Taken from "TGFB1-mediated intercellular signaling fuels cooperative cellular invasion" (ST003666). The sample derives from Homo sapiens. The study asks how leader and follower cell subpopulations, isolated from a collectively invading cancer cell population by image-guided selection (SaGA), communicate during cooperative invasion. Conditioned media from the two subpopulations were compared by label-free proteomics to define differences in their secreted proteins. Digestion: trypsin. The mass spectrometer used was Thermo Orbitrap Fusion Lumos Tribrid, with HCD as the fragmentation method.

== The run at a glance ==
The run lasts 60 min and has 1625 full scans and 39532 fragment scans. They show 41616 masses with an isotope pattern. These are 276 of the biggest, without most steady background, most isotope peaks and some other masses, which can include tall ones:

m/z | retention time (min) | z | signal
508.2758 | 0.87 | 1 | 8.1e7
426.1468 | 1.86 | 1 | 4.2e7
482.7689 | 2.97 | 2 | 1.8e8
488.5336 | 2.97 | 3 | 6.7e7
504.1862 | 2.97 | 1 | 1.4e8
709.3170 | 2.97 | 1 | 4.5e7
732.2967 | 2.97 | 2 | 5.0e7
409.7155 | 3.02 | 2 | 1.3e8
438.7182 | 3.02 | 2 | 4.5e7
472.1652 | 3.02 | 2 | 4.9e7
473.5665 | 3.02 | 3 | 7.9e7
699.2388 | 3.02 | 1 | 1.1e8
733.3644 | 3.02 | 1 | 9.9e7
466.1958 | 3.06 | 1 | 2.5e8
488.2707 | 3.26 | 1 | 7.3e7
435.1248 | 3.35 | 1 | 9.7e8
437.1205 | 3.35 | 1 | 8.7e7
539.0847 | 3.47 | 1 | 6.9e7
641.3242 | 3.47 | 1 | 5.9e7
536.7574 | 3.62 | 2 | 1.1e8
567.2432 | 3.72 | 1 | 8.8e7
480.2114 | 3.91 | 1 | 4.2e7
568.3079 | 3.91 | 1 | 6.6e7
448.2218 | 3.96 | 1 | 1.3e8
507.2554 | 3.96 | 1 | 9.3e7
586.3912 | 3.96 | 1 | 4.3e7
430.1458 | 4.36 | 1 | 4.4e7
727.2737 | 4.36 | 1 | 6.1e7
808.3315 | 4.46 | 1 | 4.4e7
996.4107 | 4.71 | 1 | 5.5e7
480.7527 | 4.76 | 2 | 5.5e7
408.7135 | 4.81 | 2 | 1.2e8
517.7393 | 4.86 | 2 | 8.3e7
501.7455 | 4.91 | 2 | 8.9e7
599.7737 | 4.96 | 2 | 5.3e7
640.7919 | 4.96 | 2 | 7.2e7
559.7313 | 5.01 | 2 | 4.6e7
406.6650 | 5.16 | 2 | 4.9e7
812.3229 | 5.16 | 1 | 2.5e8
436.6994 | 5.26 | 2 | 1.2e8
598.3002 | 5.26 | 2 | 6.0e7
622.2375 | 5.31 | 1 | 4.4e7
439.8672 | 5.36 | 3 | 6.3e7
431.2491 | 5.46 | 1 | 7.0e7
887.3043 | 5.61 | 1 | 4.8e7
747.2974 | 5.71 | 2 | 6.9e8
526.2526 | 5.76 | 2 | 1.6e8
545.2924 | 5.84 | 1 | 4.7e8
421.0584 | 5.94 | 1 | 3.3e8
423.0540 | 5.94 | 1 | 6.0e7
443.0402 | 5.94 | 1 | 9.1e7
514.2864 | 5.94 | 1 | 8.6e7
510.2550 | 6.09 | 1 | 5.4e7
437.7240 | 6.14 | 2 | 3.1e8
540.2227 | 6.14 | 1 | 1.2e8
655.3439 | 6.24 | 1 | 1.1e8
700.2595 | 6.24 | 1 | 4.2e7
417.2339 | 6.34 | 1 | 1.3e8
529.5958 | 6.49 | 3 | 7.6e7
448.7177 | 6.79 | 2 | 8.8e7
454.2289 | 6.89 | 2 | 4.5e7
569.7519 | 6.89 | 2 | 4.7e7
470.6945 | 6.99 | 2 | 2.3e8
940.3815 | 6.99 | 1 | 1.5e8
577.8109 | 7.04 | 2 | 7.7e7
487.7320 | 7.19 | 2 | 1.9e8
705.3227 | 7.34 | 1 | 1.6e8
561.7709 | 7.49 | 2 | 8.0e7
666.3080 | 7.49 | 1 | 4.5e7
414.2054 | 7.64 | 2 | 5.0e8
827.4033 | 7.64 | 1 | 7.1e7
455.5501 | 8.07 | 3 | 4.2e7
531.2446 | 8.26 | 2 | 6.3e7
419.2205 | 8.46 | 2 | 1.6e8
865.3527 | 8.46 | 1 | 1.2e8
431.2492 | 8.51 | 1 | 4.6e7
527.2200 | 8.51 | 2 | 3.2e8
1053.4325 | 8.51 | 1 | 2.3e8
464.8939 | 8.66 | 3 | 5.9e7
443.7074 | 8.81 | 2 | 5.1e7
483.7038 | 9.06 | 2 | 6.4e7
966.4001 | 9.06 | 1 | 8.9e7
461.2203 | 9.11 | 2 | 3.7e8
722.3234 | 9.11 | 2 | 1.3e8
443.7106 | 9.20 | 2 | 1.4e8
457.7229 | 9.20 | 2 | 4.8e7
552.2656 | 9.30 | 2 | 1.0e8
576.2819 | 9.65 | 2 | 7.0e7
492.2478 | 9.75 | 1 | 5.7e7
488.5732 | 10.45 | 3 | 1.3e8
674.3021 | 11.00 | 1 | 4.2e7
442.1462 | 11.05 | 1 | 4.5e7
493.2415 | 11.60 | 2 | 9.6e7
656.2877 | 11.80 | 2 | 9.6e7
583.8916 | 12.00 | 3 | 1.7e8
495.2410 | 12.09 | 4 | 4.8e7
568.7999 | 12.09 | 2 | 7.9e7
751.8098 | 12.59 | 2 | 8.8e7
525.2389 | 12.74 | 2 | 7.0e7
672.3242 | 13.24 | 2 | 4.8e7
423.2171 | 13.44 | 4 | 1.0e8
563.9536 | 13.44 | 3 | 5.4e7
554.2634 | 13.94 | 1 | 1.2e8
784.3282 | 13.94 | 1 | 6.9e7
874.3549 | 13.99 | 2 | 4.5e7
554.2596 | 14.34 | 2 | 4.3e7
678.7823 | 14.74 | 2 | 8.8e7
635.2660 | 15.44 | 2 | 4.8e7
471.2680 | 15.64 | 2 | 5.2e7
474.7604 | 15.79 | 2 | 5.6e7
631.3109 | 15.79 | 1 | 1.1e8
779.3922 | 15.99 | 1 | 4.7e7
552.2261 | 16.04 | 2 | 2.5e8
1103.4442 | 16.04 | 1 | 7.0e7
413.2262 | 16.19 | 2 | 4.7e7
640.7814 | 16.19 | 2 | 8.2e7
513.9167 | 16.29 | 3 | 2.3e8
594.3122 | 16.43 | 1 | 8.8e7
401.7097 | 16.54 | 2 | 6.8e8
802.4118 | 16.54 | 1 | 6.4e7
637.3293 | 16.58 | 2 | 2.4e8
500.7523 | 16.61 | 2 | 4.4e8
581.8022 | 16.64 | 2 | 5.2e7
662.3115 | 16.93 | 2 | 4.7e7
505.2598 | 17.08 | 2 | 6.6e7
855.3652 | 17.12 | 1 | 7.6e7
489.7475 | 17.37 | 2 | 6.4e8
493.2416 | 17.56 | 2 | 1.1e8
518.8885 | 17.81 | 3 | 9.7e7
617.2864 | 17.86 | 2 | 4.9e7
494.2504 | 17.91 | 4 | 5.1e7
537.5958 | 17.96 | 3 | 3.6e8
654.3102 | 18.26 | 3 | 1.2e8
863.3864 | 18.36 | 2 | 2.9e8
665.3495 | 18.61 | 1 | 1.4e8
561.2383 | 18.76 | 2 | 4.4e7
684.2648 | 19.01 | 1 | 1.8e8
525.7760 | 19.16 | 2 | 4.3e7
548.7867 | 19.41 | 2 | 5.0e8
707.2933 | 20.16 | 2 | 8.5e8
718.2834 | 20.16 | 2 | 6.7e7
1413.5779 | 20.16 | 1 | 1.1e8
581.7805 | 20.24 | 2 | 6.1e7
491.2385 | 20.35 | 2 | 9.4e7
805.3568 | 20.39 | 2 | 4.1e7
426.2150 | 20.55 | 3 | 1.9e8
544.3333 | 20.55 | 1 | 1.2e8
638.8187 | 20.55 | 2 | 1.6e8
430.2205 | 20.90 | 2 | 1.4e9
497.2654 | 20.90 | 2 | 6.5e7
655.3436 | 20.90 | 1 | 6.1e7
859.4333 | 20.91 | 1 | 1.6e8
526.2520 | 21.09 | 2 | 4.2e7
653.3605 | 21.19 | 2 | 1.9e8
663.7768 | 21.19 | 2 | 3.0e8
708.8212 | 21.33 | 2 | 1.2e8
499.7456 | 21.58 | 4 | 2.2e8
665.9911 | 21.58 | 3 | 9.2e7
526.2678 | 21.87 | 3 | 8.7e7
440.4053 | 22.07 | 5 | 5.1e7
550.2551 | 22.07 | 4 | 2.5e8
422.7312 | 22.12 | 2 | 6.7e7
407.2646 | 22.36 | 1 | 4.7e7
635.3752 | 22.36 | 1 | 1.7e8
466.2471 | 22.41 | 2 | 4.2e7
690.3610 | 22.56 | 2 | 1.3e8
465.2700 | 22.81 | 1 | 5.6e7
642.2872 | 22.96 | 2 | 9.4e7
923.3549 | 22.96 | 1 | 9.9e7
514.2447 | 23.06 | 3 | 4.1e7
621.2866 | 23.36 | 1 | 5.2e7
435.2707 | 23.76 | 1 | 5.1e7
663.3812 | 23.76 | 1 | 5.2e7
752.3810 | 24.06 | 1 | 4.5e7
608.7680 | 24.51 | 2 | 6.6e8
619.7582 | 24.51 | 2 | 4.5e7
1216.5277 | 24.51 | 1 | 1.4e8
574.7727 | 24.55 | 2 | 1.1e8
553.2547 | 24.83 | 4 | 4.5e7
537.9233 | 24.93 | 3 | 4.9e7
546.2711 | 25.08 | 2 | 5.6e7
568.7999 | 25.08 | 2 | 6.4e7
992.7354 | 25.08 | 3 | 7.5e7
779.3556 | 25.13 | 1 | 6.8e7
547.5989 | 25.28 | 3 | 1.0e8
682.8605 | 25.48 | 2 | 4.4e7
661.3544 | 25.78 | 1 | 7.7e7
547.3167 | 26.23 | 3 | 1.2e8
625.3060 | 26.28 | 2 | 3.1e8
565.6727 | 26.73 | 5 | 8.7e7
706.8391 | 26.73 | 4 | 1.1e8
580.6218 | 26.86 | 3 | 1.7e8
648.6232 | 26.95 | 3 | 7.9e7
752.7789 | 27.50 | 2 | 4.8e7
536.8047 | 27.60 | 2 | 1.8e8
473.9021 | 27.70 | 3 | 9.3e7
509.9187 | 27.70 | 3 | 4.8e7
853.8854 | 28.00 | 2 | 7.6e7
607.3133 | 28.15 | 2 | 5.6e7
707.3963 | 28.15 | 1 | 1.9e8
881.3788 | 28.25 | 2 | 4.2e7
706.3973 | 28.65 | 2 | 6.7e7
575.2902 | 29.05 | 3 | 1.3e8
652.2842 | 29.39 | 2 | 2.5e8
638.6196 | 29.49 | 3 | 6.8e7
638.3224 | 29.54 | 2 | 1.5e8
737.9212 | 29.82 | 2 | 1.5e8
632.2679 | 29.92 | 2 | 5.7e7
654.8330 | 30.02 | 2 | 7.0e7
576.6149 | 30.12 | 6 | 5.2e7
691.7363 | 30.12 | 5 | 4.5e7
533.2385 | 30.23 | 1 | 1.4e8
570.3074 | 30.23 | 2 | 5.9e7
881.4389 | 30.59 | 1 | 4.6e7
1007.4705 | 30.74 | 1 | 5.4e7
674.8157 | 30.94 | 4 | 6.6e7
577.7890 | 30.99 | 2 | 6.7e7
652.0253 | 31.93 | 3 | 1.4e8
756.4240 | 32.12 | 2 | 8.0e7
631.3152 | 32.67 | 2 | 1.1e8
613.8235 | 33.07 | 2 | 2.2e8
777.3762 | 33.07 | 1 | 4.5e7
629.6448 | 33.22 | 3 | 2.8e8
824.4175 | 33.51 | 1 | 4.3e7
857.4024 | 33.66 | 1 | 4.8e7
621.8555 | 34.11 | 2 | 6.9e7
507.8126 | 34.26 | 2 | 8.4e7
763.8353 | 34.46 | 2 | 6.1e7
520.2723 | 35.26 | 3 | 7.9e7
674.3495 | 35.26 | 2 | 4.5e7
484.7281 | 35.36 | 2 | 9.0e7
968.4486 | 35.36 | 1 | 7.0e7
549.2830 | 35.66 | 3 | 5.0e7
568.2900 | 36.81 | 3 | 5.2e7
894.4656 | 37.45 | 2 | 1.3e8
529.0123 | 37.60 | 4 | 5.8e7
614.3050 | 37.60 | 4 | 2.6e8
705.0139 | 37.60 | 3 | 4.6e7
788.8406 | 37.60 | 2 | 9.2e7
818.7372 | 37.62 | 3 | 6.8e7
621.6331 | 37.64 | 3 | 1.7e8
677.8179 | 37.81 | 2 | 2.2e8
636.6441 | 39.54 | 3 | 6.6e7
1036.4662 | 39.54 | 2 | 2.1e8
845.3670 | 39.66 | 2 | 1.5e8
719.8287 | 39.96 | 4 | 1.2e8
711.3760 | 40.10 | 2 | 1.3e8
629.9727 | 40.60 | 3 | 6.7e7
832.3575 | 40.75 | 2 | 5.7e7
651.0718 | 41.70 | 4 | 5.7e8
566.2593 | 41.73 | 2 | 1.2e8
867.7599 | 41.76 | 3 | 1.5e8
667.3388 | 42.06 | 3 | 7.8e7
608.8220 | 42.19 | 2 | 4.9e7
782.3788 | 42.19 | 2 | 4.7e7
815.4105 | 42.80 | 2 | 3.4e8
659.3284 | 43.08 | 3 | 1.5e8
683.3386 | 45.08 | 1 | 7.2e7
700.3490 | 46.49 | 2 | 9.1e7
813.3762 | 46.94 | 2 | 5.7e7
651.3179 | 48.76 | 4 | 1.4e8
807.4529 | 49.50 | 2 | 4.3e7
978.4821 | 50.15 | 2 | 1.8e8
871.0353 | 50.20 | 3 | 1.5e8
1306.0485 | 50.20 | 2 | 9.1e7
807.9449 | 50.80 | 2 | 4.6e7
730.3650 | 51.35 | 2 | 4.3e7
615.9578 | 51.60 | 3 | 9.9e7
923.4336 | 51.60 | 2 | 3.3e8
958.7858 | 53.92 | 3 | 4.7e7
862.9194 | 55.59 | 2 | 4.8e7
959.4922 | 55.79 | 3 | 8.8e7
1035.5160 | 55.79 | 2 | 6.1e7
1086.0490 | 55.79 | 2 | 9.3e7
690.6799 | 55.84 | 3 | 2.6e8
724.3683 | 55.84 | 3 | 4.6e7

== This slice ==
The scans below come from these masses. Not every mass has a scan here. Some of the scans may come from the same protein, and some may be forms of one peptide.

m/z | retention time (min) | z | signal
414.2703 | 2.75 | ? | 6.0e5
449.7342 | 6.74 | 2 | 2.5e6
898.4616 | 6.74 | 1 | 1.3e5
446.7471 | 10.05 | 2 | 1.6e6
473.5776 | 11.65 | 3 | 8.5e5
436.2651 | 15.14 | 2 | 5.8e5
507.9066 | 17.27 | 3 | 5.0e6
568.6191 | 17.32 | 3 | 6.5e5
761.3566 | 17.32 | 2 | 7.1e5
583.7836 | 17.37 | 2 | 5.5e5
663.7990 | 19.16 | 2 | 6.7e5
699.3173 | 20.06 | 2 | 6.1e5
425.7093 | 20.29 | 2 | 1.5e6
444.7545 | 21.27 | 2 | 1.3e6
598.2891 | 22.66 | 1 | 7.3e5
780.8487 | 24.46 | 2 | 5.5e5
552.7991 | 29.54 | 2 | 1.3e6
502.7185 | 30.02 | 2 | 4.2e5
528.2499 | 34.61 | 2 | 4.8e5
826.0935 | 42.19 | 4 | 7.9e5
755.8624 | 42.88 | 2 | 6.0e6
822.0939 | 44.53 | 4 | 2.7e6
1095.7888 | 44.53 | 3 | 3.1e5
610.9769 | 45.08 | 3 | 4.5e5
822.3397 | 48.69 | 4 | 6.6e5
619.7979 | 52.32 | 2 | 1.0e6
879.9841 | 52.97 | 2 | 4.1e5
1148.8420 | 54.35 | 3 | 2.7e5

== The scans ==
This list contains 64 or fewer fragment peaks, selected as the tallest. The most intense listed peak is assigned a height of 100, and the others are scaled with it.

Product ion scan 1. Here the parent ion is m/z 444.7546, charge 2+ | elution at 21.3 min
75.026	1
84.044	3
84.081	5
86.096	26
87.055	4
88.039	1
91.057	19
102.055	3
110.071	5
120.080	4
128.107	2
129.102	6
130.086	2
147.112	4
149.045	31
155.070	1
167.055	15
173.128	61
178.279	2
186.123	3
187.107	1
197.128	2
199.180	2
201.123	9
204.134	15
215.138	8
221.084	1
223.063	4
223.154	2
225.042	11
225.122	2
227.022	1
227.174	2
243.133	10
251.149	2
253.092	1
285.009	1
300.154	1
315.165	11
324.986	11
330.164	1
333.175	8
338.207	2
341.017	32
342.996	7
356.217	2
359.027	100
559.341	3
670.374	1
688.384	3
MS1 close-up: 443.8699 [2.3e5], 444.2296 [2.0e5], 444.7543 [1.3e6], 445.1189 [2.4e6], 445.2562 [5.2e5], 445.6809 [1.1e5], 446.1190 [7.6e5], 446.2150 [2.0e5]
Ranking:
- SLELLEGK [confident]
From: Phosphoglycerate kinase 1 (PGK1, P00558) (or a close relative)
Ion assignments: [(147.112, "y1"), (204.134, "y2"), (333.175, "y3"), (559.341, "y5"), (688.384, "y6"), (201.123, "b2"), (330.164, "b3"), (129.102, "y1-H2O"), (130.086, "y1-NH3"), (186.123, "y2-H2O"), (187.107, "y2-NH3"), (315.165, "y3-H2O"), (670.374, "y6-H2O"), (173.128, "a2"), (300.154, "internal LEG"), (338.207, "internal LEL-H2O"), (356.217, "internal LEL"), (84.044, "E-H2O immonium"), (84.081, "K-NH3 immonium"), (86.096, "L/I immonium"), (102.055, "E immonium")]

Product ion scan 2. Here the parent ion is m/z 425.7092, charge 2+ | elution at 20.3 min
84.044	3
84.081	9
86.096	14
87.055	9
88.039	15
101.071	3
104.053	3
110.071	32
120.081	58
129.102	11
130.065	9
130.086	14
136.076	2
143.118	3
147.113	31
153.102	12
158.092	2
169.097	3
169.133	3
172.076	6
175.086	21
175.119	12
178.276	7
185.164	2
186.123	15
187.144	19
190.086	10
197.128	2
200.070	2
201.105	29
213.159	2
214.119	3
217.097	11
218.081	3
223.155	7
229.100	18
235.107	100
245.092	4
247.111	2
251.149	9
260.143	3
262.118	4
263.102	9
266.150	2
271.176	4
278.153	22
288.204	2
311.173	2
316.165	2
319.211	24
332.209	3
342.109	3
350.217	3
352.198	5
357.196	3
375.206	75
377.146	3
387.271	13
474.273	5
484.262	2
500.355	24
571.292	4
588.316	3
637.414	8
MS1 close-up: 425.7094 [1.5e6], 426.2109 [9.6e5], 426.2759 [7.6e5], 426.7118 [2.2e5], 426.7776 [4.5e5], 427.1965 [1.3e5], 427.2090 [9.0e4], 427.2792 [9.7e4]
Ranking:
- DFNVPMK [confident]
From: Phosphoglycerate kinase 1 (PGK1, P00558) (or a close relative)
Ion assignments: [(147.113, "y1"), (278.153, "y2"), (375.206, "y3"), (474.273, "y4"), (588.316, "y5"), (263.102, "b2"), (377.146, "b3"), (129.102, "y1-H2O"), (130.086, "y1-NH3"), (260.143, "y2-H2O"), (357.196, "y3-H2O"), (571.292, "y5-NH3"), (245.092, "b2-H2O"), (88.039, "a1"), (235.107, "a2"), (169.133, "internal VP-CO"), (186.123, "internal NV-CO"), (197.128, "internal VP"), (201.105, "internal PM-CO"), (214.119, "internal NV"), (229.100, "internal PM"), (262.118, "internal FN"), (311.173, "internal NVP"), (84.081, "K-NH3 immonium"), (87.055, "N immonium"), (104.053, "M immonium"), (120.081, "F immonium")]

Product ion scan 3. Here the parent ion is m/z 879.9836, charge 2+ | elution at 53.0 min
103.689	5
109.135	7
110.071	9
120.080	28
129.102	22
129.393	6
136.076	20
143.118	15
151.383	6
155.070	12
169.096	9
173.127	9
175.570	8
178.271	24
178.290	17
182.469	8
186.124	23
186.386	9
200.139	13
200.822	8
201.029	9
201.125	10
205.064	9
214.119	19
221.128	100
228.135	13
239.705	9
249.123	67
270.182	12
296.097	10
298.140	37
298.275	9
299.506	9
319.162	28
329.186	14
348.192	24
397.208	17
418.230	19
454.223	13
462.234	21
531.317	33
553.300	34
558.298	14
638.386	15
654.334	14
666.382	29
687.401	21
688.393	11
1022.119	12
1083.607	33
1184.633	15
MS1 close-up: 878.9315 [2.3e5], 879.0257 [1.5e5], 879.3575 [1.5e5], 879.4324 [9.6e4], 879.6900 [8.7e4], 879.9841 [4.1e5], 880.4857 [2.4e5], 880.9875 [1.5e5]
Ranking:
- TFVNITPAEVGVLVGKD [confident]
From: Profilin-1 (PFN1, P07737)
Ion assignments: [(319.162, "y3"), (418.230, "y4"), (531.317, "y5"), (687.401, "y7"), (1083.607, "y11"), (249.123, "b2"), (348.192, "b3"), (462.234, "b4"), (558.298, "b5-NH3"), (221.128, "a2"), (169.096, "internal PA"), (186.124, "internal GK"), (200.139, "internal NI-CO"), (214.119, "internal VN"), (228.135, "internal NI"), (270.182, "internal GVL"), (298.140, "internal PAE"), (397.208, "internal PAEV"), (553.300, "internal PAEVGV"), (120.080, "F immonium")]

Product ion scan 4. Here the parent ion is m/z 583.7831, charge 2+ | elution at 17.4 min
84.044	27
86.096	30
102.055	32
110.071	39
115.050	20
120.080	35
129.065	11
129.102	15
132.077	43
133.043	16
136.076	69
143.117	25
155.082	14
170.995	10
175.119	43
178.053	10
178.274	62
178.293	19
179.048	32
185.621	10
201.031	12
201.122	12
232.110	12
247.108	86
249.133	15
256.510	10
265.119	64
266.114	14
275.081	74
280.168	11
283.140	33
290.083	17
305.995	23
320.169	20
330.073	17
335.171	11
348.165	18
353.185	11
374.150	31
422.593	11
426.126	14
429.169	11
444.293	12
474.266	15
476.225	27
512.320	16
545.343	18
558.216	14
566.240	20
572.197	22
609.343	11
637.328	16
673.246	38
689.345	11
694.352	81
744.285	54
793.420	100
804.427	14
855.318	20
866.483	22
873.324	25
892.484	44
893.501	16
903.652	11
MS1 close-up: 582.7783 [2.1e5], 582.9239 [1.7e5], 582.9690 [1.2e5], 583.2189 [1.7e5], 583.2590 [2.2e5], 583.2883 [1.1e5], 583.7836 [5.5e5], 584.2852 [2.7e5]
Ranking:
- NC[Carbamidomethyl]VVGYIGER [confident]
From: Pro-epidermal growth factor (EGF, P01133)
Ion assignments: [(175.119, "y1"), (474.266, "y4"), (637.328, "y5"), (694.352, "y6"), (793.420, "y7"), (892.484, "y8"), (275.081, "b2"), (374.150, "b3"), (84.044, "E-H2O immonium"), (86.096, "L/I immonium"), (102.055, "E immonium"), (133.043, "C(cam) immonium"), (136.076, "Y immonium")]

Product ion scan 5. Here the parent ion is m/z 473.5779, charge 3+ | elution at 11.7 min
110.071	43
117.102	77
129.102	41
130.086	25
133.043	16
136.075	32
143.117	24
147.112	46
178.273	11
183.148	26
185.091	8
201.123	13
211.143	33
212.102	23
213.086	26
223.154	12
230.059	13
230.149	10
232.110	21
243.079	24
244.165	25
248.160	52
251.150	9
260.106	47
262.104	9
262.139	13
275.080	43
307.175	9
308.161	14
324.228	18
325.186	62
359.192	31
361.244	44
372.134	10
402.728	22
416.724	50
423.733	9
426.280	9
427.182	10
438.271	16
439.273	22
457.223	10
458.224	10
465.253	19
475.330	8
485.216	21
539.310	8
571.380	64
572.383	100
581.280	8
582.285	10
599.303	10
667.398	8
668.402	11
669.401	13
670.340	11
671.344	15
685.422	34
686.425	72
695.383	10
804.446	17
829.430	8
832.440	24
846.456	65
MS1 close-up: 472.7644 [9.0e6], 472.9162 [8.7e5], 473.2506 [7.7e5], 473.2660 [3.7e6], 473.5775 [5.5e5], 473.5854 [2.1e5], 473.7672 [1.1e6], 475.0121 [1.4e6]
Ranking:
- HLGRPDGVPMPDK [confident]
From: Phosphoglycerate kinase 1 (PGK1, P00558) (or a close relative)
Ion assignments: [(147.112, "y1"), (262.139, "y2"), (359.192, "y3"), (251.150, "b2"), (832.440, "b8"), (416.724, "b8 2+"), (465.253, "b9 2+"), (129.102, "y1-H2O"), (130.086, "y1-NH3"), (223.154, "a2"), (804.446, "a8"), (110.071, "H immonium")]

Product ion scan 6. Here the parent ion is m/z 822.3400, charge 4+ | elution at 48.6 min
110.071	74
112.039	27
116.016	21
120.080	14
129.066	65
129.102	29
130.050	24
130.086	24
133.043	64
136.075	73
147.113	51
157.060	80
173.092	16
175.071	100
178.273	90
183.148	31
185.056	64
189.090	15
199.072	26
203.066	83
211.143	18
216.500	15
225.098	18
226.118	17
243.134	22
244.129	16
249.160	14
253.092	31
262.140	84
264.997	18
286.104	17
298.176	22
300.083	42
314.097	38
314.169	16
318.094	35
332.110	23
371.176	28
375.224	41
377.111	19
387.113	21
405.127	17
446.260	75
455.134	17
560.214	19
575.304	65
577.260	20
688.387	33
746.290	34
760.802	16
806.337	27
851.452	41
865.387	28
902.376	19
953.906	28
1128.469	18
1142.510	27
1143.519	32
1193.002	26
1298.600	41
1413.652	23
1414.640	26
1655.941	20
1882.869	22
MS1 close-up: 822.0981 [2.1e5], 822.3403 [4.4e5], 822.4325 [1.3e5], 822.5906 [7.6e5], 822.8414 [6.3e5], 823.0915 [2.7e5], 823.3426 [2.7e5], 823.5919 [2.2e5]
Ranking:
- N[Deamidated]SDSEC[Carbamidomethyl]PLSHDGYC[Carbamidomethyl]LHDGVC[Carbamidomethyl]MYIEALDK [fairly confident]
From: Pro-epidermal growth factor (EGF, P01133)
Ion assignments: [(147.113, "y1"), (262.140, "y2"), (375.224, "y3"), (446.260, "y4"), (575.304, "y5"), (688.387, "y6"), (851.452, "y7"), (1142.510, "y9"), (1298.600, "y11"), (1413.652, "y12"), (203.066, "b2"), (318.094, "b3"), (405.127, "b4"), (129.102, "y1-H2O"), (130.086, "y1-NH3"), (244.129, "y2-H2O"), (185.056, "b2-H2O"), (300.083, "b3-H2O"), (387.113, "b4-H2O"), (175.071, "a2"), (183.148, "internal PL-CO"), (211.143, "internal PL"), (225.098, "internal SH"), (243.134, "internal IE"), (253.092, "internal HD"), (298.176, "internal PLS"), (314.097, "internal DSE-H2O"), (314.169, "internal IEA"), (332.110, "internal DSE"), (371.176, "internal C[Carbamidomethyl]PL"), (377.111, "internal SEC[Carbamidomethyl]"), (110.071, "H immonium"), (133.043, "C(cam) immonium"), (136.075, "Y immonium"), (1143.519, "y9 13C")]

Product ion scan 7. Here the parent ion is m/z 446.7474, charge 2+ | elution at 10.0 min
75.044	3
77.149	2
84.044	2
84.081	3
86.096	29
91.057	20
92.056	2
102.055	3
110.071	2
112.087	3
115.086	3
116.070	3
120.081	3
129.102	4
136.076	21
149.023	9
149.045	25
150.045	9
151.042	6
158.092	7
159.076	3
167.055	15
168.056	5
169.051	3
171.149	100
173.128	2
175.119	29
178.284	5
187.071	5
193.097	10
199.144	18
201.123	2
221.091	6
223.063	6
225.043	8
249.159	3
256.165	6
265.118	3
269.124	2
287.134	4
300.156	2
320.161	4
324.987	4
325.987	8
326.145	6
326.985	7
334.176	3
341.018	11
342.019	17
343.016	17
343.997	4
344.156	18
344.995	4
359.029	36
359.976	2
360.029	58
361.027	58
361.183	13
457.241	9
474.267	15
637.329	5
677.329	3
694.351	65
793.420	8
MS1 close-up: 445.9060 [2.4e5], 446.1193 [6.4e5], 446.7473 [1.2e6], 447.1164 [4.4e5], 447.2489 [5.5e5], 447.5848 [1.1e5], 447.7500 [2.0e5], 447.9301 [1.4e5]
Relative to scan 4, the neutral mass is about 274.07 Da lighter. The peaks in common include that scan's y1, y4, y5, y6 and y7.
Ranking:
- VVGYIGER [confident]
From: Pro-epidermal growth factor (EGF, P01133)
Ion assignments: [(175.119, "y1"), (361.183, "y3"), (474.267, "y4"), (637.329, "y5"), (694.351, "y6"), (793.420, "y7"), (199.144, "b2"), (256.165, "b3"), (158.092, "y1-NH3"), (287.134, "y2-NH3"), (344.156, "y3-NH3"), (457.241, "y4-NH3"), (677.329, "y6-NH3"), (171.149, "a2"), (159.076, "internal GE-CO"), (187.071, "internal GE"), (193.097, "internal GY-CO"), (221.091, "internal GY"), (300.156, "internal IGE"), (320.161, "internal VGY"), (334.176, "internal GYI"), (84.044, "E-H2O immonium"), (86.096, "L/I immonium"), (102.055, "E immonium"), (112.087, "R-NH3 immonium"), (136.076, "Y immonium")]

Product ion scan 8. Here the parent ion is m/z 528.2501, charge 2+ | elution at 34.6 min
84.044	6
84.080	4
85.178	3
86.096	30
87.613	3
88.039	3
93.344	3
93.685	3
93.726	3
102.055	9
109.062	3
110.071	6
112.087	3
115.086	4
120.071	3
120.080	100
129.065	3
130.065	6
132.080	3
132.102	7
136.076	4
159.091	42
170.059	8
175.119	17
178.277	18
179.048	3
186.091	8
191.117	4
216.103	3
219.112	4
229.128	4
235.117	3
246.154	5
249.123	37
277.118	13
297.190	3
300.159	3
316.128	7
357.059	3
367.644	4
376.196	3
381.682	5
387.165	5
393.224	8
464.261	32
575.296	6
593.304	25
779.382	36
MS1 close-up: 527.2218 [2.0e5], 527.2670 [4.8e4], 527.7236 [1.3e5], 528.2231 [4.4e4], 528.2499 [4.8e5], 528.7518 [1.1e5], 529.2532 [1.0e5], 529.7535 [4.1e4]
Ranking:
- FEWEAFAR [confident]
From: Phosphoglycerate kinase 1 (PGK1, P00558)
Ion assignments: [(175.119, "y1"), (246.154, "y2"), (393.224, "y3"), (464.261, "y4"), (593.304, "y5"), (779.382, "y6"), (277.118, "b2"), (229.128, "y2-NH3"), (376.196, "y3-NH3"), (575.296, "y5-H2O"), (381.682, "y6-NH3 2+"), (249.123, "a2"), (191.117, "internal AF-CO"), (219.112, "internal AF"), (316.128, "internal EW"), (387.165, "internal WEA"), (84.044, "E-H2O immonium"), (102.055, "E immonium"), (112.087, "R-NH3 immonium"), (120.080, "F immonium"), (159.091, "W immonium")]

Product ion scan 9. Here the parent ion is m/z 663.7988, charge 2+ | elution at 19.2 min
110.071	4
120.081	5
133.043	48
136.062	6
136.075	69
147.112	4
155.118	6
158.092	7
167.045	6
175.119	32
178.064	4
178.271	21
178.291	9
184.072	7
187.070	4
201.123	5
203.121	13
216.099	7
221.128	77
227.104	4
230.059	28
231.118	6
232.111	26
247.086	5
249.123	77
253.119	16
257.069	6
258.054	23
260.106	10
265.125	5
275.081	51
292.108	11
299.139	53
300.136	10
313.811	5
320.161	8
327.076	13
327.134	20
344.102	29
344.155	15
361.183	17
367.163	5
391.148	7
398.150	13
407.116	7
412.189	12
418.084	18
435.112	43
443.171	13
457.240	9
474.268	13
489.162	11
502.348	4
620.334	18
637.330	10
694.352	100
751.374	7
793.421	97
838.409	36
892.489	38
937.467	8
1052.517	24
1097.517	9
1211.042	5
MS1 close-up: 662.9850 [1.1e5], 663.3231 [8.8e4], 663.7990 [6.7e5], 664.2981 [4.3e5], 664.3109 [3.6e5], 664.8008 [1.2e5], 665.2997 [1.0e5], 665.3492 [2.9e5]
Compared with scan 4, the neutral mass is about 160.03 Da heavier. The peaks in common include that scan's y1, y4, y5, y6, y7 and y8. Moved by the same mass: scan 4's b2 to 435.112 (b3 here).
Ranking:
- C[Carbamidomethyl]NC[Carbamidomethyl]VVGYIGER [confident]
From: Pro-epidermal growth factor (EGF, P01133)
Ion assignments: [(175.119, "y1"), (361.183, "y3"), (474.268, "y4"), (637.330, "y5"), (694.352, "y6"), (793.421, "y7"), (892.489, "y8"), (1052.517, "y9"), (275.081, "b2"), (435.112, "b3"), (158.092, "y1-NH3"), (344.155, "y3-NH3"), (457.240, "y4-NH3"), (257.069, "b2-H2O"), (258.054, "b2-NH3"), (418.084, "b3-NH3"), (133.043, "a1"), (247.086, "a2"), (407.116, "a3"), (187.070, "internal GE"), (232.111, "internal C[Carbamidomethyl]V-CO"), (260.106, "internal C[Carbamidomethyl]V"), (320.161, "internal VGY"), (136.075, "Y immonium")]

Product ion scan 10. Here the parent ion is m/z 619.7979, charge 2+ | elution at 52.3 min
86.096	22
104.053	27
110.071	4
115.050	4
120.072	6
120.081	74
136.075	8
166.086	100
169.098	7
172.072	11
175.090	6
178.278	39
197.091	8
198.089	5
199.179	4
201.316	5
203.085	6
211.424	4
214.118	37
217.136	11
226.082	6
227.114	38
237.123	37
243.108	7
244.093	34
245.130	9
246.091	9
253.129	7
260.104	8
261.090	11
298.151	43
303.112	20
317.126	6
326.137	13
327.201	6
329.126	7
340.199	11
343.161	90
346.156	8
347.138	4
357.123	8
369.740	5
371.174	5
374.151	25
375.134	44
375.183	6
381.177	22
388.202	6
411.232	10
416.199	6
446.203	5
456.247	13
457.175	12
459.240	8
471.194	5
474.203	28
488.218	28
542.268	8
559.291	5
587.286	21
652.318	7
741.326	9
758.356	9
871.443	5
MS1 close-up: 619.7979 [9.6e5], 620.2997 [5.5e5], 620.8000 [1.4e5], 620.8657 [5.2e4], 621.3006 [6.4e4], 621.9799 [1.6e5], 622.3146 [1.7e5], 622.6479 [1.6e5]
Ranking:
- VNEMIIGGGMAF [confident]
From: Phosphoglycerate kinase 1 (PGK1, P00558)
Ion assignments: [(166.086, "y1"), (237.123, "y2"), (652.318, "y7"), (214.118, "b2"), (343.161, "b3"), (474.203, "b4"), (587.286, "b5"), (871.443, "b9"), (197.091, "b2-NH3"), (326.137, "b3-NH3"), (457.175, "b4-NH3"), (446.203, "a4"), (559.291, "a5"), (115.050, "internal GG"), (172.072, "internal GGG"), (175.090, "internal MA-CO"), (203.085, "internal MA"), (217.136, "internal MI-CO"), (226.082, "internal NE-H2O"), (244.093, "internal NE"), (245.130, "internal MI"), (246.091, "internal GGM"), (260.104, "internal GMA"), (261.090, "internal EM"), (303.112, "internal GGGM"), (317.126, "internal GGMA"), (357.123, "internal NEM-H2O"), (375.134, "internal NEM"), (488.218, "internal NEMI"), (86.096, "L/I immonium"), (104.053, "M immonium"), (120.081, "F immonium")]

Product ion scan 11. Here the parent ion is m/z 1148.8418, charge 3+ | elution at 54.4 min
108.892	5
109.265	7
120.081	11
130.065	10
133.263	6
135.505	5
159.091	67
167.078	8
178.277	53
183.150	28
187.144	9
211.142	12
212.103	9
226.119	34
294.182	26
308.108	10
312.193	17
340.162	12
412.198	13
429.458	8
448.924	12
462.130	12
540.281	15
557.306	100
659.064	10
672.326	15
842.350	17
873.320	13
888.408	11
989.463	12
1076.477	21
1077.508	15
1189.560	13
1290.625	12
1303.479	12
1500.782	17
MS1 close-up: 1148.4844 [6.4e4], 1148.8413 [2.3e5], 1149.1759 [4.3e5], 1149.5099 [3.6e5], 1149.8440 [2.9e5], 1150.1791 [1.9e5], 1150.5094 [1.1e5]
Ranking:
- FC[Carbamidomethyl]AGGSYVGEDC[Carbamidomethyl]PQWMVPITISTSEDPNQAK [fairly confident]
From: Puromycin-sensitive aminopeptidase (NPEPPS, P55786)
Ion assignments: [(557.306, "y5"), (672.326, "y6"), (888.408, "y8"), (989.463, "y9"), (1076.477, "y10"), (1189.560, "y11"), (1290.625, "y12"), (1500.782, "y14"), (308.108, "b2"), (842.350, "b8"), (1303.479, "b12"), (540.281, "y5-NH3"), (212.103, "internal PN"), (226.119, "internal PQ"), (294.182, "internal PIT-H2O"), (312.193, "internal PIT"), (340.162, "internal PNQ"), (412.198, "internal PQW"), (462.130, "internal GEDC[Carbamidomethyl]"), (120.081, "F immonium"), (159.091, "W immonium")]

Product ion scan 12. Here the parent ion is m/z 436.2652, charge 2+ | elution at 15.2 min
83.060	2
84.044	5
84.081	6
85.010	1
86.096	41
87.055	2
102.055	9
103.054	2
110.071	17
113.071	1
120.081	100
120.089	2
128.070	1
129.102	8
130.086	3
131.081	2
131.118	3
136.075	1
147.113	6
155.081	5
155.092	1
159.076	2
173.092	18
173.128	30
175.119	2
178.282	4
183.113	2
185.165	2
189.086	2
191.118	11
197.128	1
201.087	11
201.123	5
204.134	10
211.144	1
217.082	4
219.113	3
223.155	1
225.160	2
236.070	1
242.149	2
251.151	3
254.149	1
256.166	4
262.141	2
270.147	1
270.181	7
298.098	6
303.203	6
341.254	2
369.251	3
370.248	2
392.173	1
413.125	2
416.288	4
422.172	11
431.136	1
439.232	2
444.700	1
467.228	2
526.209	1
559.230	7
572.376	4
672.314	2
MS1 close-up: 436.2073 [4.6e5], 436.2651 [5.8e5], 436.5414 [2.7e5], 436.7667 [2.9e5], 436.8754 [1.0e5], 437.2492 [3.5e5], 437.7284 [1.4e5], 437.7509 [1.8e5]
Ranking:
- AEVGVLVGK [fairly confident]
From: Profilin-1 (PFN1, P07737)
Ion assignments: [(147.113, "y1"), (204.134, "y2"), (303.203, "y3"), (416.288, "y4"), (572.376, "y6"), (201.087, "b2"), (129.102, "y1-H2O"), (130.086, "y1-NH3"), (173.092, "a2"), (256.166, "internal VGV"), (270.181, "internal GVL"), (369.251, "internal VGVL"), (84.044, "E-H2O immonium"), (84.081, "K-NH3 immonium"), (86.096, "L/I immonium"), (102.055, "E immonium")]

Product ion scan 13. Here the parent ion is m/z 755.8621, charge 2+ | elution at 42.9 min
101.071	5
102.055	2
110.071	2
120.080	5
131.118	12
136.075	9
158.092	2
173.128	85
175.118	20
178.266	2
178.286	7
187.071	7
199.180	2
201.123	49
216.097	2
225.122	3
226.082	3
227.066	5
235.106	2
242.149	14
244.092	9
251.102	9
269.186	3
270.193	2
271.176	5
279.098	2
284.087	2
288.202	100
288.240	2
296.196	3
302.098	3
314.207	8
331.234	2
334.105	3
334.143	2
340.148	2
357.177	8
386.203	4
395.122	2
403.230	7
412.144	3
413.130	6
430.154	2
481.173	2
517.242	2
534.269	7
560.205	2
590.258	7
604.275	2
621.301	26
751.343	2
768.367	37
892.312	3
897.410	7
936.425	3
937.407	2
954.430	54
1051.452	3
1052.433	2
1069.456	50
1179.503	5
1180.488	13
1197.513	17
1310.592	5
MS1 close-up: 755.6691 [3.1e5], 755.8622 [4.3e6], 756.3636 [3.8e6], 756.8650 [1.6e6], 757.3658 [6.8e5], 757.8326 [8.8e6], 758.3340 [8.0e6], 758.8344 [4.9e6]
Ranking:
- SLLQDGEFSMDLR [confident]
From: Profilin-1 (PFN1, P07737)
Ion assignments: [(175.118, "y1"), (288.202, "y2"), (403.230, "y3"), (534.269, "y4"), (621.301, "y5"), (768.367, "y6"), (897.410, "y7"), (954.430, "y8"), (1069.456, "y9"), (1197.513, "y10"), (1310.592, "y11"), (201.123, "b2"), (314.207, "b3"), (158.092, "y1-NH3"), (270.193, "y2-H2O"), (271.176, "y2-NH3"), (386.203, "y3-NH3"), (517.242, "y4-NH3"), (604.275, "y5-NH3"), (751.343, "y6-NH3"), (936.425, "y8-H2O"), (937.407, "y8-NH3"), (1051.452, "y9-H2O"), (1052.433, "y9-NH3"), (1179.503, "y10-H2O"), (1180.488, "y10-NH3"), (590.258, "y10-H2O 2+"), (296.196, "b3-H2O"), (173.128, "a2"), (187.071, "internal GE"), (216.097, "internal QD-CO"), (235.106, "internal FS"), (242.149, "internal LQ"), (244.092, "internal QD"), (284.087, "internal DGE-H2O"), (302.098, "internal DGE"), (334.105, "internal SMD"), (357.177, "internal LQD"), (430.154, "internal QDGE"), (481.173, "internal FSMD"), (101.071, "Q immonium"), (102.055, "E immonium"), (120.080, "F immonium")]

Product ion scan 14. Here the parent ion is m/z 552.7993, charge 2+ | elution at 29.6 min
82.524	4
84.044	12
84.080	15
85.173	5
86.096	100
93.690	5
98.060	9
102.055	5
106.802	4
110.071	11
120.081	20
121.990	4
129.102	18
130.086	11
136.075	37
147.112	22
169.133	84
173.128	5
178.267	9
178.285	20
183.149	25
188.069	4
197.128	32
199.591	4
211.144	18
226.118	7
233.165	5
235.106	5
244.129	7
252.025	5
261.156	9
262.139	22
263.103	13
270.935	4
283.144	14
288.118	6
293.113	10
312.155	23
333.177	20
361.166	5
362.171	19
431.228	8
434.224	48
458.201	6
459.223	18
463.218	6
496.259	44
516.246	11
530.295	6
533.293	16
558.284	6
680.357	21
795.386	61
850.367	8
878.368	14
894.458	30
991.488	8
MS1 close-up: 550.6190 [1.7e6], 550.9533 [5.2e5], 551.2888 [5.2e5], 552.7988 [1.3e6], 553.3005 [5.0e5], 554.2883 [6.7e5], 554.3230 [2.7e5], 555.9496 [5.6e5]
Ranking:
- LPVDFVTADK [confident]
From: Phosphoglycerate kinase 1 (PGK1, P00558)
Ion assignments: [(147.112, "y1"), (262.139, "y2"), (333.177, "y3"), (434.224, "y4"), (533.293, "y5"), (680.357, "y6"), (795.386, "y7"), (894.458, "y8"), (496.259, "y9 2+"), (211.144, "b2"), (129.102, "y1-H2O"), (130.086, "y1-NH3"), (244.129, "y2-H2O"), (183.149, "a2"), (169.133, "internal PV-CO"), (197.128, "internal PV"), (235.106, "internal DF-CO"), (263.103, "internal DF"), (288.118, "internal TAD"), (312.155, "internal PVD"), (362.171, "internal VDF"), (459.223, "internal PVDF"), (463.218, "internal DFVT"), (84.080, "K-NH3 immonium"), (86.096, "L/I immonium"), (120.081, "F immonium")]

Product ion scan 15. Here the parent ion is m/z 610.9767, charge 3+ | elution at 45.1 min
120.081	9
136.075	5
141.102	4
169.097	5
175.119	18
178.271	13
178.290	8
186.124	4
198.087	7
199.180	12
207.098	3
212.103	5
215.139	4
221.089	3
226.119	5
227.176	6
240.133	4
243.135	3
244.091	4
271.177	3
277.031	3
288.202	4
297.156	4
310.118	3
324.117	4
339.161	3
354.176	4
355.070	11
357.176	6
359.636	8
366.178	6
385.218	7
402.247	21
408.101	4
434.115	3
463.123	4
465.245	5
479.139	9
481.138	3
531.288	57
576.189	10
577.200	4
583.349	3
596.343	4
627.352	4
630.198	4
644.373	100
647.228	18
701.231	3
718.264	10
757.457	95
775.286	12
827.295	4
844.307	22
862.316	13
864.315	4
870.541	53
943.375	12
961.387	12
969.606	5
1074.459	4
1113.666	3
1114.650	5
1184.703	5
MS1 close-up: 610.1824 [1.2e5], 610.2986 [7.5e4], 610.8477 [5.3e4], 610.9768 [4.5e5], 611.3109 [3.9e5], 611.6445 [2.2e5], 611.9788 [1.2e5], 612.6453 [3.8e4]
Ranking:
- AC[Cysteinyl]ANPAAGSVILLENLR [fairly confident]
From: Phosphoglycerate kinase 1 (PGK1, P00558)
Ion assignments: [(175.119, "y1"), (288.202, "y2"), (402.247, "y3"), (531.288, "y4"), (644.373, "y5"), (757.457, "y6"), (870.541, "y7"), (969.606, "y8"), (1113.666, "y10"), (1184.703, "y11"), (479.139, "b4"), (576.189, "b5"), (647.228, "b6"), (718.264, "b7"), (775.286, "b8"), (862.316, "b9"), (961.387, "b10"), (1074.459, "b11"), (271.177, "y2-NH3"), (385.218, "y3-NH3"), (627.352, "y5-NH3"), (630.198, "b6-NH3"), (701.231, "b7-NH3"), (844.307, "b9-H2O"), (943.375, "b10-H2O"), (141.102, "internal PA-CO"), (169.097, "internal PA"), (199.180, "internal IL-CO"), (212.103, "internal NP"), (215.139, "internal LE-CO"), (227.176, "internal IL"), (240.133, "internal PAA"), (243.135, "internal LE"), (244.091, "internal EN"), (297.156, "internal PAAG"), (354.176, "internal ANPA"), (357.176, "internal LEN"), (408.101, "internal C[Cysteinyl]AN")]

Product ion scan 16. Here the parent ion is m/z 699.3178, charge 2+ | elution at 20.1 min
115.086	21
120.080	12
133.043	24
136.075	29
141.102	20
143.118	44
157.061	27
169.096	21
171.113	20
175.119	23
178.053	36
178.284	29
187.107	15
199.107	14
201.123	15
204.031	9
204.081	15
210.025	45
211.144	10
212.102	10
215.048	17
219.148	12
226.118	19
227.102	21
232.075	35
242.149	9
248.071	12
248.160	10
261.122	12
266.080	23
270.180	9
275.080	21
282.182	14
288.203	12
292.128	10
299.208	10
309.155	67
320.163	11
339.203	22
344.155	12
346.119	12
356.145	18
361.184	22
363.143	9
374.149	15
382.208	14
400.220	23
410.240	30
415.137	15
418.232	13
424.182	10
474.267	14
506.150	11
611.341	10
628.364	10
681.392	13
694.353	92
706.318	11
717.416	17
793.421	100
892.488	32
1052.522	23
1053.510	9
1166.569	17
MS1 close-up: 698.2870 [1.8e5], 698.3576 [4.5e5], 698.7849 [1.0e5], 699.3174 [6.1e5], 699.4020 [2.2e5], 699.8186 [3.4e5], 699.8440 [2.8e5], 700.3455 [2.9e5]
Against scan 9, this peptide measures about 71.04 Da heavier. The peaks in common include that scan's y1, y3, y4, y6, y7, y8 and y9. Shifted by that mass: scan 9's b2 to 346.119 (b3 here), b3 to 506.150 (b4 here).
Ranking:
- AC[Carbamidomethyl]NC[Carbamidomethyl]VVGYIGER [confident]
From: Pro-epidermal growth factor (EGF, P01133)
Ion assignments: [(175.119, "y1"), (361.184, "y3"), (474.267, "y4"), (694.353, "y6"), (793.421, "y7"), (892.488, "y8"), (1052.522, "y9"), (1166.569, "y10"), (232.075, "b2"), (346.119, "b3"), (506.150, "b4"), (344.155, "y3-NH3"), (204.081, "a2"), (320.163, "internal VGY"), (374.149, "internal NC[Carbamidomethyl]V"), (133.043, "C(cam) immonium"), (136.075, "Y immonium")]

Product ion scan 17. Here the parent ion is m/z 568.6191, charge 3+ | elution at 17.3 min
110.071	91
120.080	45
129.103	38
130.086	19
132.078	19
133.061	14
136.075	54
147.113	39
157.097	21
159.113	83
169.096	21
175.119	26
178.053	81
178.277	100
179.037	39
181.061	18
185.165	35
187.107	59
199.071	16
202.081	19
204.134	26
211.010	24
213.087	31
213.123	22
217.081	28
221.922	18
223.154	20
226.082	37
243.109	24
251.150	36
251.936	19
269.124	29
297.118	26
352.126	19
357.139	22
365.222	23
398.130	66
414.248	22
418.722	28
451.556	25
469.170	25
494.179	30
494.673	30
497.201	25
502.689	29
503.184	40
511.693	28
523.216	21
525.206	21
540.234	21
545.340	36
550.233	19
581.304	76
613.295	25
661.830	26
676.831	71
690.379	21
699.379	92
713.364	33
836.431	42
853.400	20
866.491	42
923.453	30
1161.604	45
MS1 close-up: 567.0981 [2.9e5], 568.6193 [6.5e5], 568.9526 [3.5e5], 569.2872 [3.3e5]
Ranking:
- NQNSVPDIHGVEAPAR [fairly confident]
From: Dystroglycan 1 (DAG1, Q14118)
Ion assignments: [(175.119, "y1"), (414.248, "y4"), (699.379, "y7"), (836.431, "y8"), (418.722, "y8 2+"), (1161.604, "y11"), (581.304, "y11 2+"), (243.109, "b2"), (226.082, "b2-NH3"), (110.071, "H immonium")]

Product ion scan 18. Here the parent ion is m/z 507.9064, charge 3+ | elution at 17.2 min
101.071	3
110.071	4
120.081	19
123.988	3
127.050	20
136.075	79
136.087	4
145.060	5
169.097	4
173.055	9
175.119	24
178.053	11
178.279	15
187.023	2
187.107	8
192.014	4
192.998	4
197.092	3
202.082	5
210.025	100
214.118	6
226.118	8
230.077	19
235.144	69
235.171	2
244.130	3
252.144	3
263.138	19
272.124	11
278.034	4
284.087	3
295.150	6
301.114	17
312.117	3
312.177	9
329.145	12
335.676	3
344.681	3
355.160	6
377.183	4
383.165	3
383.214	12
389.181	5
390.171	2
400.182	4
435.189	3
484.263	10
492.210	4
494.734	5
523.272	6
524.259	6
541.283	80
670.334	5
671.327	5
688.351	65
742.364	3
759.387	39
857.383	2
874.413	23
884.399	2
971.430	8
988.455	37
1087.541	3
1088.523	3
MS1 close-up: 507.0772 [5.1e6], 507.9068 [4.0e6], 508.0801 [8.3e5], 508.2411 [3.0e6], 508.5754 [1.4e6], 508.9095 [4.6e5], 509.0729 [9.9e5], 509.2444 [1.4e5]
Ranking:
- GDVYVNDAFGTAHR [confident]
From: Phosphoglycerate kinase 1 (PGK1, P00558) (or a close relative)
Ion assignments: [(175.119, "y1"), (312.177, "y2"), (383.214, "y3"), (484.263, "y4"), (541.283, "y5"), (688.351, "y6"), (344.681, "y6 2+"), (759.387, "y7"), (874.413, "y8"), (988.455, "y9"), (494.734, "y9 2+"), (173.055, "b2"), (272.124, "b3"), (435.189, "b4"), (295.150, "y2-NH3"), (523.272, "y5-H2O"), (524.259, "y5-NH3"), (670.334, "y6-H2O"), (671.327, "y6-NH3"), (335.676, "y6-H2O 2+"), (742.364, "y7-NH3"), (857.383, "y8-NH3"), (971.430, "y9-NH3"), (145.060, "a2"), (244.130, "a3"), (202.082, "internal ND-CO"), (214.118, "internal VN"), (230.077, "internal ND"), (235.144, "internal VY-CO"), (263.138, "internal VY"), (301.114, "internal NDA"), (329.145, "internal VND"), (377.183, "internal YVN"), (400.182, "internal VNDA"), (492.210, "internal YVND"), (110.071, "H immonium"), (120.081, "F immonium"), (136.075, "Y immonium")]

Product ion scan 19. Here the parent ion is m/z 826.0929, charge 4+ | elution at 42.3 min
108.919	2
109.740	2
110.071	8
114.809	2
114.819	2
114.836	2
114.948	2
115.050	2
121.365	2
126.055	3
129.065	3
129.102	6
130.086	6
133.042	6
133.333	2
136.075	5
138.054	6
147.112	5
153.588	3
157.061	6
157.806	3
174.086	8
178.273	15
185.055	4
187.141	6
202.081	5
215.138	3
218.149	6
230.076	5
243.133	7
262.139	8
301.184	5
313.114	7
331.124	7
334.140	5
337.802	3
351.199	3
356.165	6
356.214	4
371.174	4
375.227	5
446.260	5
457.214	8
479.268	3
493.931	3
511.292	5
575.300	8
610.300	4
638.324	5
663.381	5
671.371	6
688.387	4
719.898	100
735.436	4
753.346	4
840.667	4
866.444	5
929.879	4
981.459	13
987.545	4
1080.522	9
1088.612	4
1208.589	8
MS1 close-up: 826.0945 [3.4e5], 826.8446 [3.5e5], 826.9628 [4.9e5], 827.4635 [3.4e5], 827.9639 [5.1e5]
Against scan 6, this peptide measures about 15.01 Da heavier. The peaks in common include scan 6's y1, y2, y3, y4, y5 and y6.
Ranking:
- NSDSEC[Carbamidomethyl]PLSHDGYC[Carbamidomethyl]LHDGVC[Carbamidomethyl]M[Oxidation]YIEALDK [fairly confident]
From: Pro-epidermal growth factor (EGF, P01133)
Ion assignments: [(147.112, "y1"), (262.139, "y2"), (375.227, "y3"), (446.260, "y4"), (575.300, "y5"), (688.387, "y6"), (202.081, "b2"), (129.102, "y1-H2O"), (130.086, "y1-NH3"), (981.459, "y8-NH3"), (185.055, "b2-NH3"), (174.086, "a2"), (371.174, "internal C[Carbamidomethyl]PL"), (110.071, "H immonium"), (133.042, "C(cam) immonium"), (136.075, "Y immonium")]

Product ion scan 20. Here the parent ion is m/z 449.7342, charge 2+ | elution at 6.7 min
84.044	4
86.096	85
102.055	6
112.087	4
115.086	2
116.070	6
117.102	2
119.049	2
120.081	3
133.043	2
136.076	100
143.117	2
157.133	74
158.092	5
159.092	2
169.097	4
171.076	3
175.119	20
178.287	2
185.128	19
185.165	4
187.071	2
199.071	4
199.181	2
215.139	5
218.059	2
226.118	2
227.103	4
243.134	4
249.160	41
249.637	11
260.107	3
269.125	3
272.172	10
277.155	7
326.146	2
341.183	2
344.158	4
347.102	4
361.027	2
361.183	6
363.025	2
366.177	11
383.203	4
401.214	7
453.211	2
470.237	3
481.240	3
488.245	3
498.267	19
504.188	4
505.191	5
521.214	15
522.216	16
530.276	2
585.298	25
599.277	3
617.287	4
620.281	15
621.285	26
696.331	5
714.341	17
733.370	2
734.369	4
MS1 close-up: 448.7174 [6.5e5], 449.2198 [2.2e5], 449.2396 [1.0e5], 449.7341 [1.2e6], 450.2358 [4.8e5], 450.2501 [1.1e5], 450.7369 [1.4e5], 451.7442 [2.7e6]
Ranking:
- ALESPERP [confident]
From: Phosphoglycerate kinase 1 (PGK1, P00558)
Ion assignments: [(116.070, "y1"), (272.172, "y2"), (401.214, "y3"), (498.267, "y4"), (249.637, "y4 2+"), (585.298, "y5"), (714.341, "y6"), (185.128, "b2"), (383.203, "y3-H2O"), (481.240, "y4-NH3"), (696.331, "y6-H2O"), (157.133, "a2"), (215.139, "internal LE-CO"), (227.103, "internal PE"), (243.134, "internal LE"), (470.237, "internal SPER"), (84.044, "E-H2O immonium"), (86.096, "L/I immonium"), (102.055, "E immonium"), (112.087, "R-NH3 immonium")]

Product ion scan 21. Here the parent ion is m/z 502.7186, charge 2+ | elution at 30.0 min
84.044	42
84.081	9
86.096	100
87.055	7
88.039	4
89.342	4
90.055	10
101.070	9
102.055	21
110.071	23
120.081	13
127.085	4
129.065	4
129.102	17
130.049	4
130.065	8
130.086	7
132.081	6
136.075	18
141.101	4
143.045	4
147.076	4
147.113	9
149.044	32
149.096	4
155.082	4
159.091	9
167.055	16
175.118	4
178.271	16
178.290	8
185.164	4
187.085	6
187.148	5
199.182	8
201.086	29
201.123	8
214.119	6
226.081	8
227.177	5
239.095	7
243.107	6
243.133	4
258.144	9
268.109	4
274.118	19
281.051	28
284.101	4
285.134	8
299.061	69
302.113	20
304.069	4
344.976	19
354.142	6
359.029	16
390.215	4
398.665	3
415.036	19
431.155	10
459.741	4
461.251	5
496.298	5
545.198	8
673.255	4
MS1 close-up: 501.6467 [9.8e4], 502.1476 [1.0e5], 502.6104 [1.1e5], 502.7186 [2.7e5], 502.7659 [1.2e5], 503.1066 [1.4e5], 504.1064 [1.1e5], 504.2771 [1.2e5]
Ranking:
- DWENQLEA [tentative]
From: Dystroglycan 1 (DAG1, Q14118), if the peptide is right
Ion assignments: [(90.055, "y1"), (302.113, "b2"), (431.155, "b3"), (545.198, "b4"), (673.255, "b5"), (201.086, "y2-H2O"), (284.101, "b2-H2O"), (88.039, "a1"), (274.118, "a2"), (84.044, "E-H2O immonium"), (86.096, "L/I immonium"), (87.055, "N immonium"), (101.070, "Q immonium"), (102.055, "E immonium"), (159.091, "W immonium")]

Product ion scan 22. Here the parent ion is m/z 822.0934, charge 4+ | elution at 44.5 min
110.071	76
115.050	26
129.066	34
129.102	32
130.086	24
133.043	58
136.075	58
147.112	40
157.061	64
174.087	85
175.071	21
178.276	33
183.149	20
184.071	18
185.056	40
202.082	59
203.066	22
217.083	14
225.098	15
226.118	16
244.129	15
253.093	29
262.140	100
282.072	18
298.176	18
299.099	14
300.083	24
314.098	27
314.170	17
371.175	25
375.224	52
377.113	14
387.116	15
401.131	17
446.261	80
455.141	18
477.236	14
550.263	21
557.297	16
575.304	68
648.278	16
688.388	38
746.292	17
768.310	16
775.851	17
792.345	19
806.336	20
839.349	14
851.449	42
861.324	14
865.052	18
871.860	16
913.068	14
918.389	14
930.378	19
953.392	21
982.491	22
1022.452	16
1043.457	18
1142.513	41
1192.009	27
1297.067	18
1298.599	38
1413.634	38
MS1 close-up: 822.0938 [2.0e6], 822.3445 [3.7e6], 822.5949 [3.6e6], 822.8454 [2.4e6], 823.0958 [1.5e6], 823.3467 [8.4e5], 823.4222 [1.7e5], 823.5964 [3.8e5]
Against scan 6, the neutral mass is about 0.99 Da lighter. The peaks in common include scan 6's y3, y4, y5, y6, y7, y9, y11 and y12. Shifted by that mass: scan 6's b2 to 202.082.
Ranking:
- NSDSEC[Carbamidomethyl]PLSHDGYC[Carbamidomethyl]LHDGVC[Carbamidomethyl]MYIEALDK [confident]
From: Pro-epidermal growth factor (EGF, P01133)
Ion assignments: [(147.112, "y1"), (262.140, "y2"), (375.224, "y3"), (446.261, "y4"), (575.304, "y5"), (688.388, "y6"), (851.449, "y7"), (982.491, "y8"), (1142.513, "y9"), (1298.599, "y11"), (1413.634, "y12"), (775.851, "y13 2+"), (1022.452, "y17 2+"), (1192.009, "y20 2+"), (1297.067, "y22 2+"), (865.052, "y22 3+"), (918.389, "y23 3+"), (202.082, "b2"), (129.102, "y1-H2O"), (130.086, "y1-NH3"), (244.129, "y2-H2O"), (557.297, "y5-H2O"), (184.071, "b2-H2O"), (185.056, "b2-NH3"), (299.099, "b3-H2O"), (300.083, "b3-NH3"), (387.116, "b4-NH3"), (174.087, "a2"), (175.071, "internal SD-CO"), (203.066, "internal SD"), (217.083, "internal SE"), (225.098, "internal SH"), (253.093, "internal HD"), (298.176, "internal PLS"), (314.170, "internal IEA"), (371.175, "internal C[Carbamidomethyl]PL"), (377.113, "internal SEC[Carbamidomethyl]"), (455.141, "internal C[Carbamidomethyl]MY"), (477.236, "internal YIEA"), (550.263, "internal PLSHD"), (110.071, "H immonium"), (133.043, "C(cam) immonium"), (136.075, "Y immonium")]

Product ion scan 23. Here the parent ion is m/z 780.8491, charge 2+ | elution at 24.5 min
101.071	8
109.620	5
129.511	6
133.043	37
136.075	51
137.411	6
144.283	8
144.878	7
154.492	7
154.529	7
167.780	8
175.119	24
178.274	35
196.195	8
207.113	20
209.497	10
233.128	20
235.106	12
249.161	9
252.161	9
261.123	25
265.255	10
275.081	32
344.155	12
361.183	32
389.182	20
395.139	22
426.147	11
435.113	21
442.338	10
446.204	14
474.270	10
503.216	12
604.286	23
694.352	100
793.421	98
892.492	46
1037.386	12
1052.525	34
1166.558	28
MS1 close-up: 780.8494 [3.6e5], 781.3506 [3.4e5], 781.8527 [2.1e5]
Relative to scan 16, the neutral mass is about 163.06 Da heavier. Shared peaks include that scan's y1, y3, y4, y6, y7, y8, y9 and y10. Shifted by that mass: that scan's b2 to 395.139 (b3 here).
Ranking:
- YAC[Carbamidomethyl]NC[Carbamidomethyl]VVGYIGER [confident]
From: Pro-epidermal growth factor (EGF, P01133)
Ion assignments: [(175.119, "y1"), (361.183, "y3"), (474.270, "y4"), (694.352, "y6"), (793.421, "y7"), (892.492, "y8"), (1052.525, "y9"), (1166.558, "y10"), (235.106, "b2"), (395.139, "b3"), (344.155, "y3-NH3"), (207.113, "a2"), (275.081, "internal C[Carbamidomethyl]N"), (435.113, "internal C[Carbamidomethyl]NC[Carbamidomethyl]"), (133.043, "C(cam) immonium"), (136.075, "Y immonium")]

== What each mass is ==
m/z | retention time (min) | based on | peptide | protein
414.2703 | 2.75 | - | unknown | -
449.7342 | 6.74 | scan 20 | ALESPERP | PGK1
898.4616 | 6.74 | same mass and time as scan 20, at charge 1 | ALESPERP | PGK1
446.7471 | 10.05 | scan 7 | VVGYIGER | EGF
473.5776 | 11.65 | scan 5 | HLGRPDGVPMPDK | PGK1 (or a close relative)
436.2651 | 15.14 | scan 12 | AEVGVLVGK | PFN1
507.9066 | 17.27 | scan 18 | GDVYVNDAFGTAHR | PGK1 (or a close relative)
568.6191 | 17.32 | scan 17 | NQNSVPDIHGVEAPAR | DAG1
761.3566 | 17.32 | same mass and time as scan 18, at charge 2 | GDVYVNDAFGTAHR | PGK1 (or a close relative)
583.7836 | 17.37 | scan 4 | NC[Carbamidomethyl]VVGYIGER | EGF
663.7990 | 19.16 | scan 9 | C[Carbamidomethyl]NC[Carbamidomethyl]VVGYIGER | EGF
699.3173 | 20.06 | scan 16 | AC[Carbamidomethyl]NC[Carbamidomethyl]VVGYIGER | EGF
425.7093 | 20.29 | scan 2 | DFNVPMK | PGK1 (or a close relative)
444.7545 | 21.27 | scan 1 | SLELLEGK | PGK1 (or a close relative)
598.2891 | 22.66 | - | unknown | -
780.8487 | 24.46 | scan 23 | YAC[Carbamidomethyl]NC[Carbamidomethyl]VVGYIGER | EGF
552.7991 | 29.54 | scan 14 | LPVDFVTADK | PGK1
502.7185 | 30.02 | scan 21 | DWENQLEA (uncertain) | DAG1, if the peptide is right
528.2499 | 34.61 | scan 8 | FEWEAFAR | PGK1
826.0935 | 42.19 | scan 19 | NSDSEC[Carbamidomethyl]PLSHDGYC[Carbamidomethyl]LHDGVC[Carbamidomethyl]M[Oxidation]YIEALDK | EGF
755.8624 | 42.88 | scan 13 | SLLQDGEFSMDLR | PFN1
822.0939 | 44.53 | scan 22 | NSDSEC[Carbamidomethyl]PLSHDGYC[Carbamidomethyl]LHDGVC[Carbamidomethyl]MYIEALDK | EGF
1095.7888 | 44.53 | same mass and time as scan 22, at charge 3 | NSDSEC[Carbamidomethyl]PLSHDGYC[Carbamidomethyl]LHDGVC[Carbamidomethyl]MYIEALDK | EGF
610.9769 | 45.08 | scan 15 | AC[Cysteinyl]ANPAAGSVILLENLR | PGK1
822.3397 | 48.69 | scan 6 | N[Deamidated]SDSEC[Carbamidomethyl]PLSHDGYC[Carbamidomethyl]LHDGVC[Carbamidomethyl]MYIEALDK | EGF
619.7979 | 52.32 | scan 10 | VNEMIIGGGMAF | PGK1
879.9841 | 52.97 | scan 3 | TFVNITPAEVGVLVGKD | PFN1
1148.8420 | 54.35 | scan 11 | FC[Carbamidomethyl]AGGSYVGEDC[Carbamidomethyl]PQWMVPITISTSEDPNQAK | NPEPPS

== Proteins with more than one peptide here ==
- Scans 1, 2, 5, 8, 10, 14, 15, 18 and 20: 9 peptides of Phosphoglycerate kinase 1 (PGK1, P00558). These scans cover residues 24-30, 63-75, 107-123, 158-171, 200-207, 231-242, 282-291, 343-350 and 399-406 of its 417 residues. 4 of the peptides could also come from a close relative.
- Scans 3, 12 and 13: 3 peptides of Profilin-1 (PFN1, P07737). These scans cover residues 39-55 and 77-89 of its 140 residues.
- Scans 4, 6, 7, 9, 16, 19, 22 and 23: 6 peptides of Pro-epidermal growth factor (EGF, P01133). These scans cover residues 971-1011 of its 1207 residues.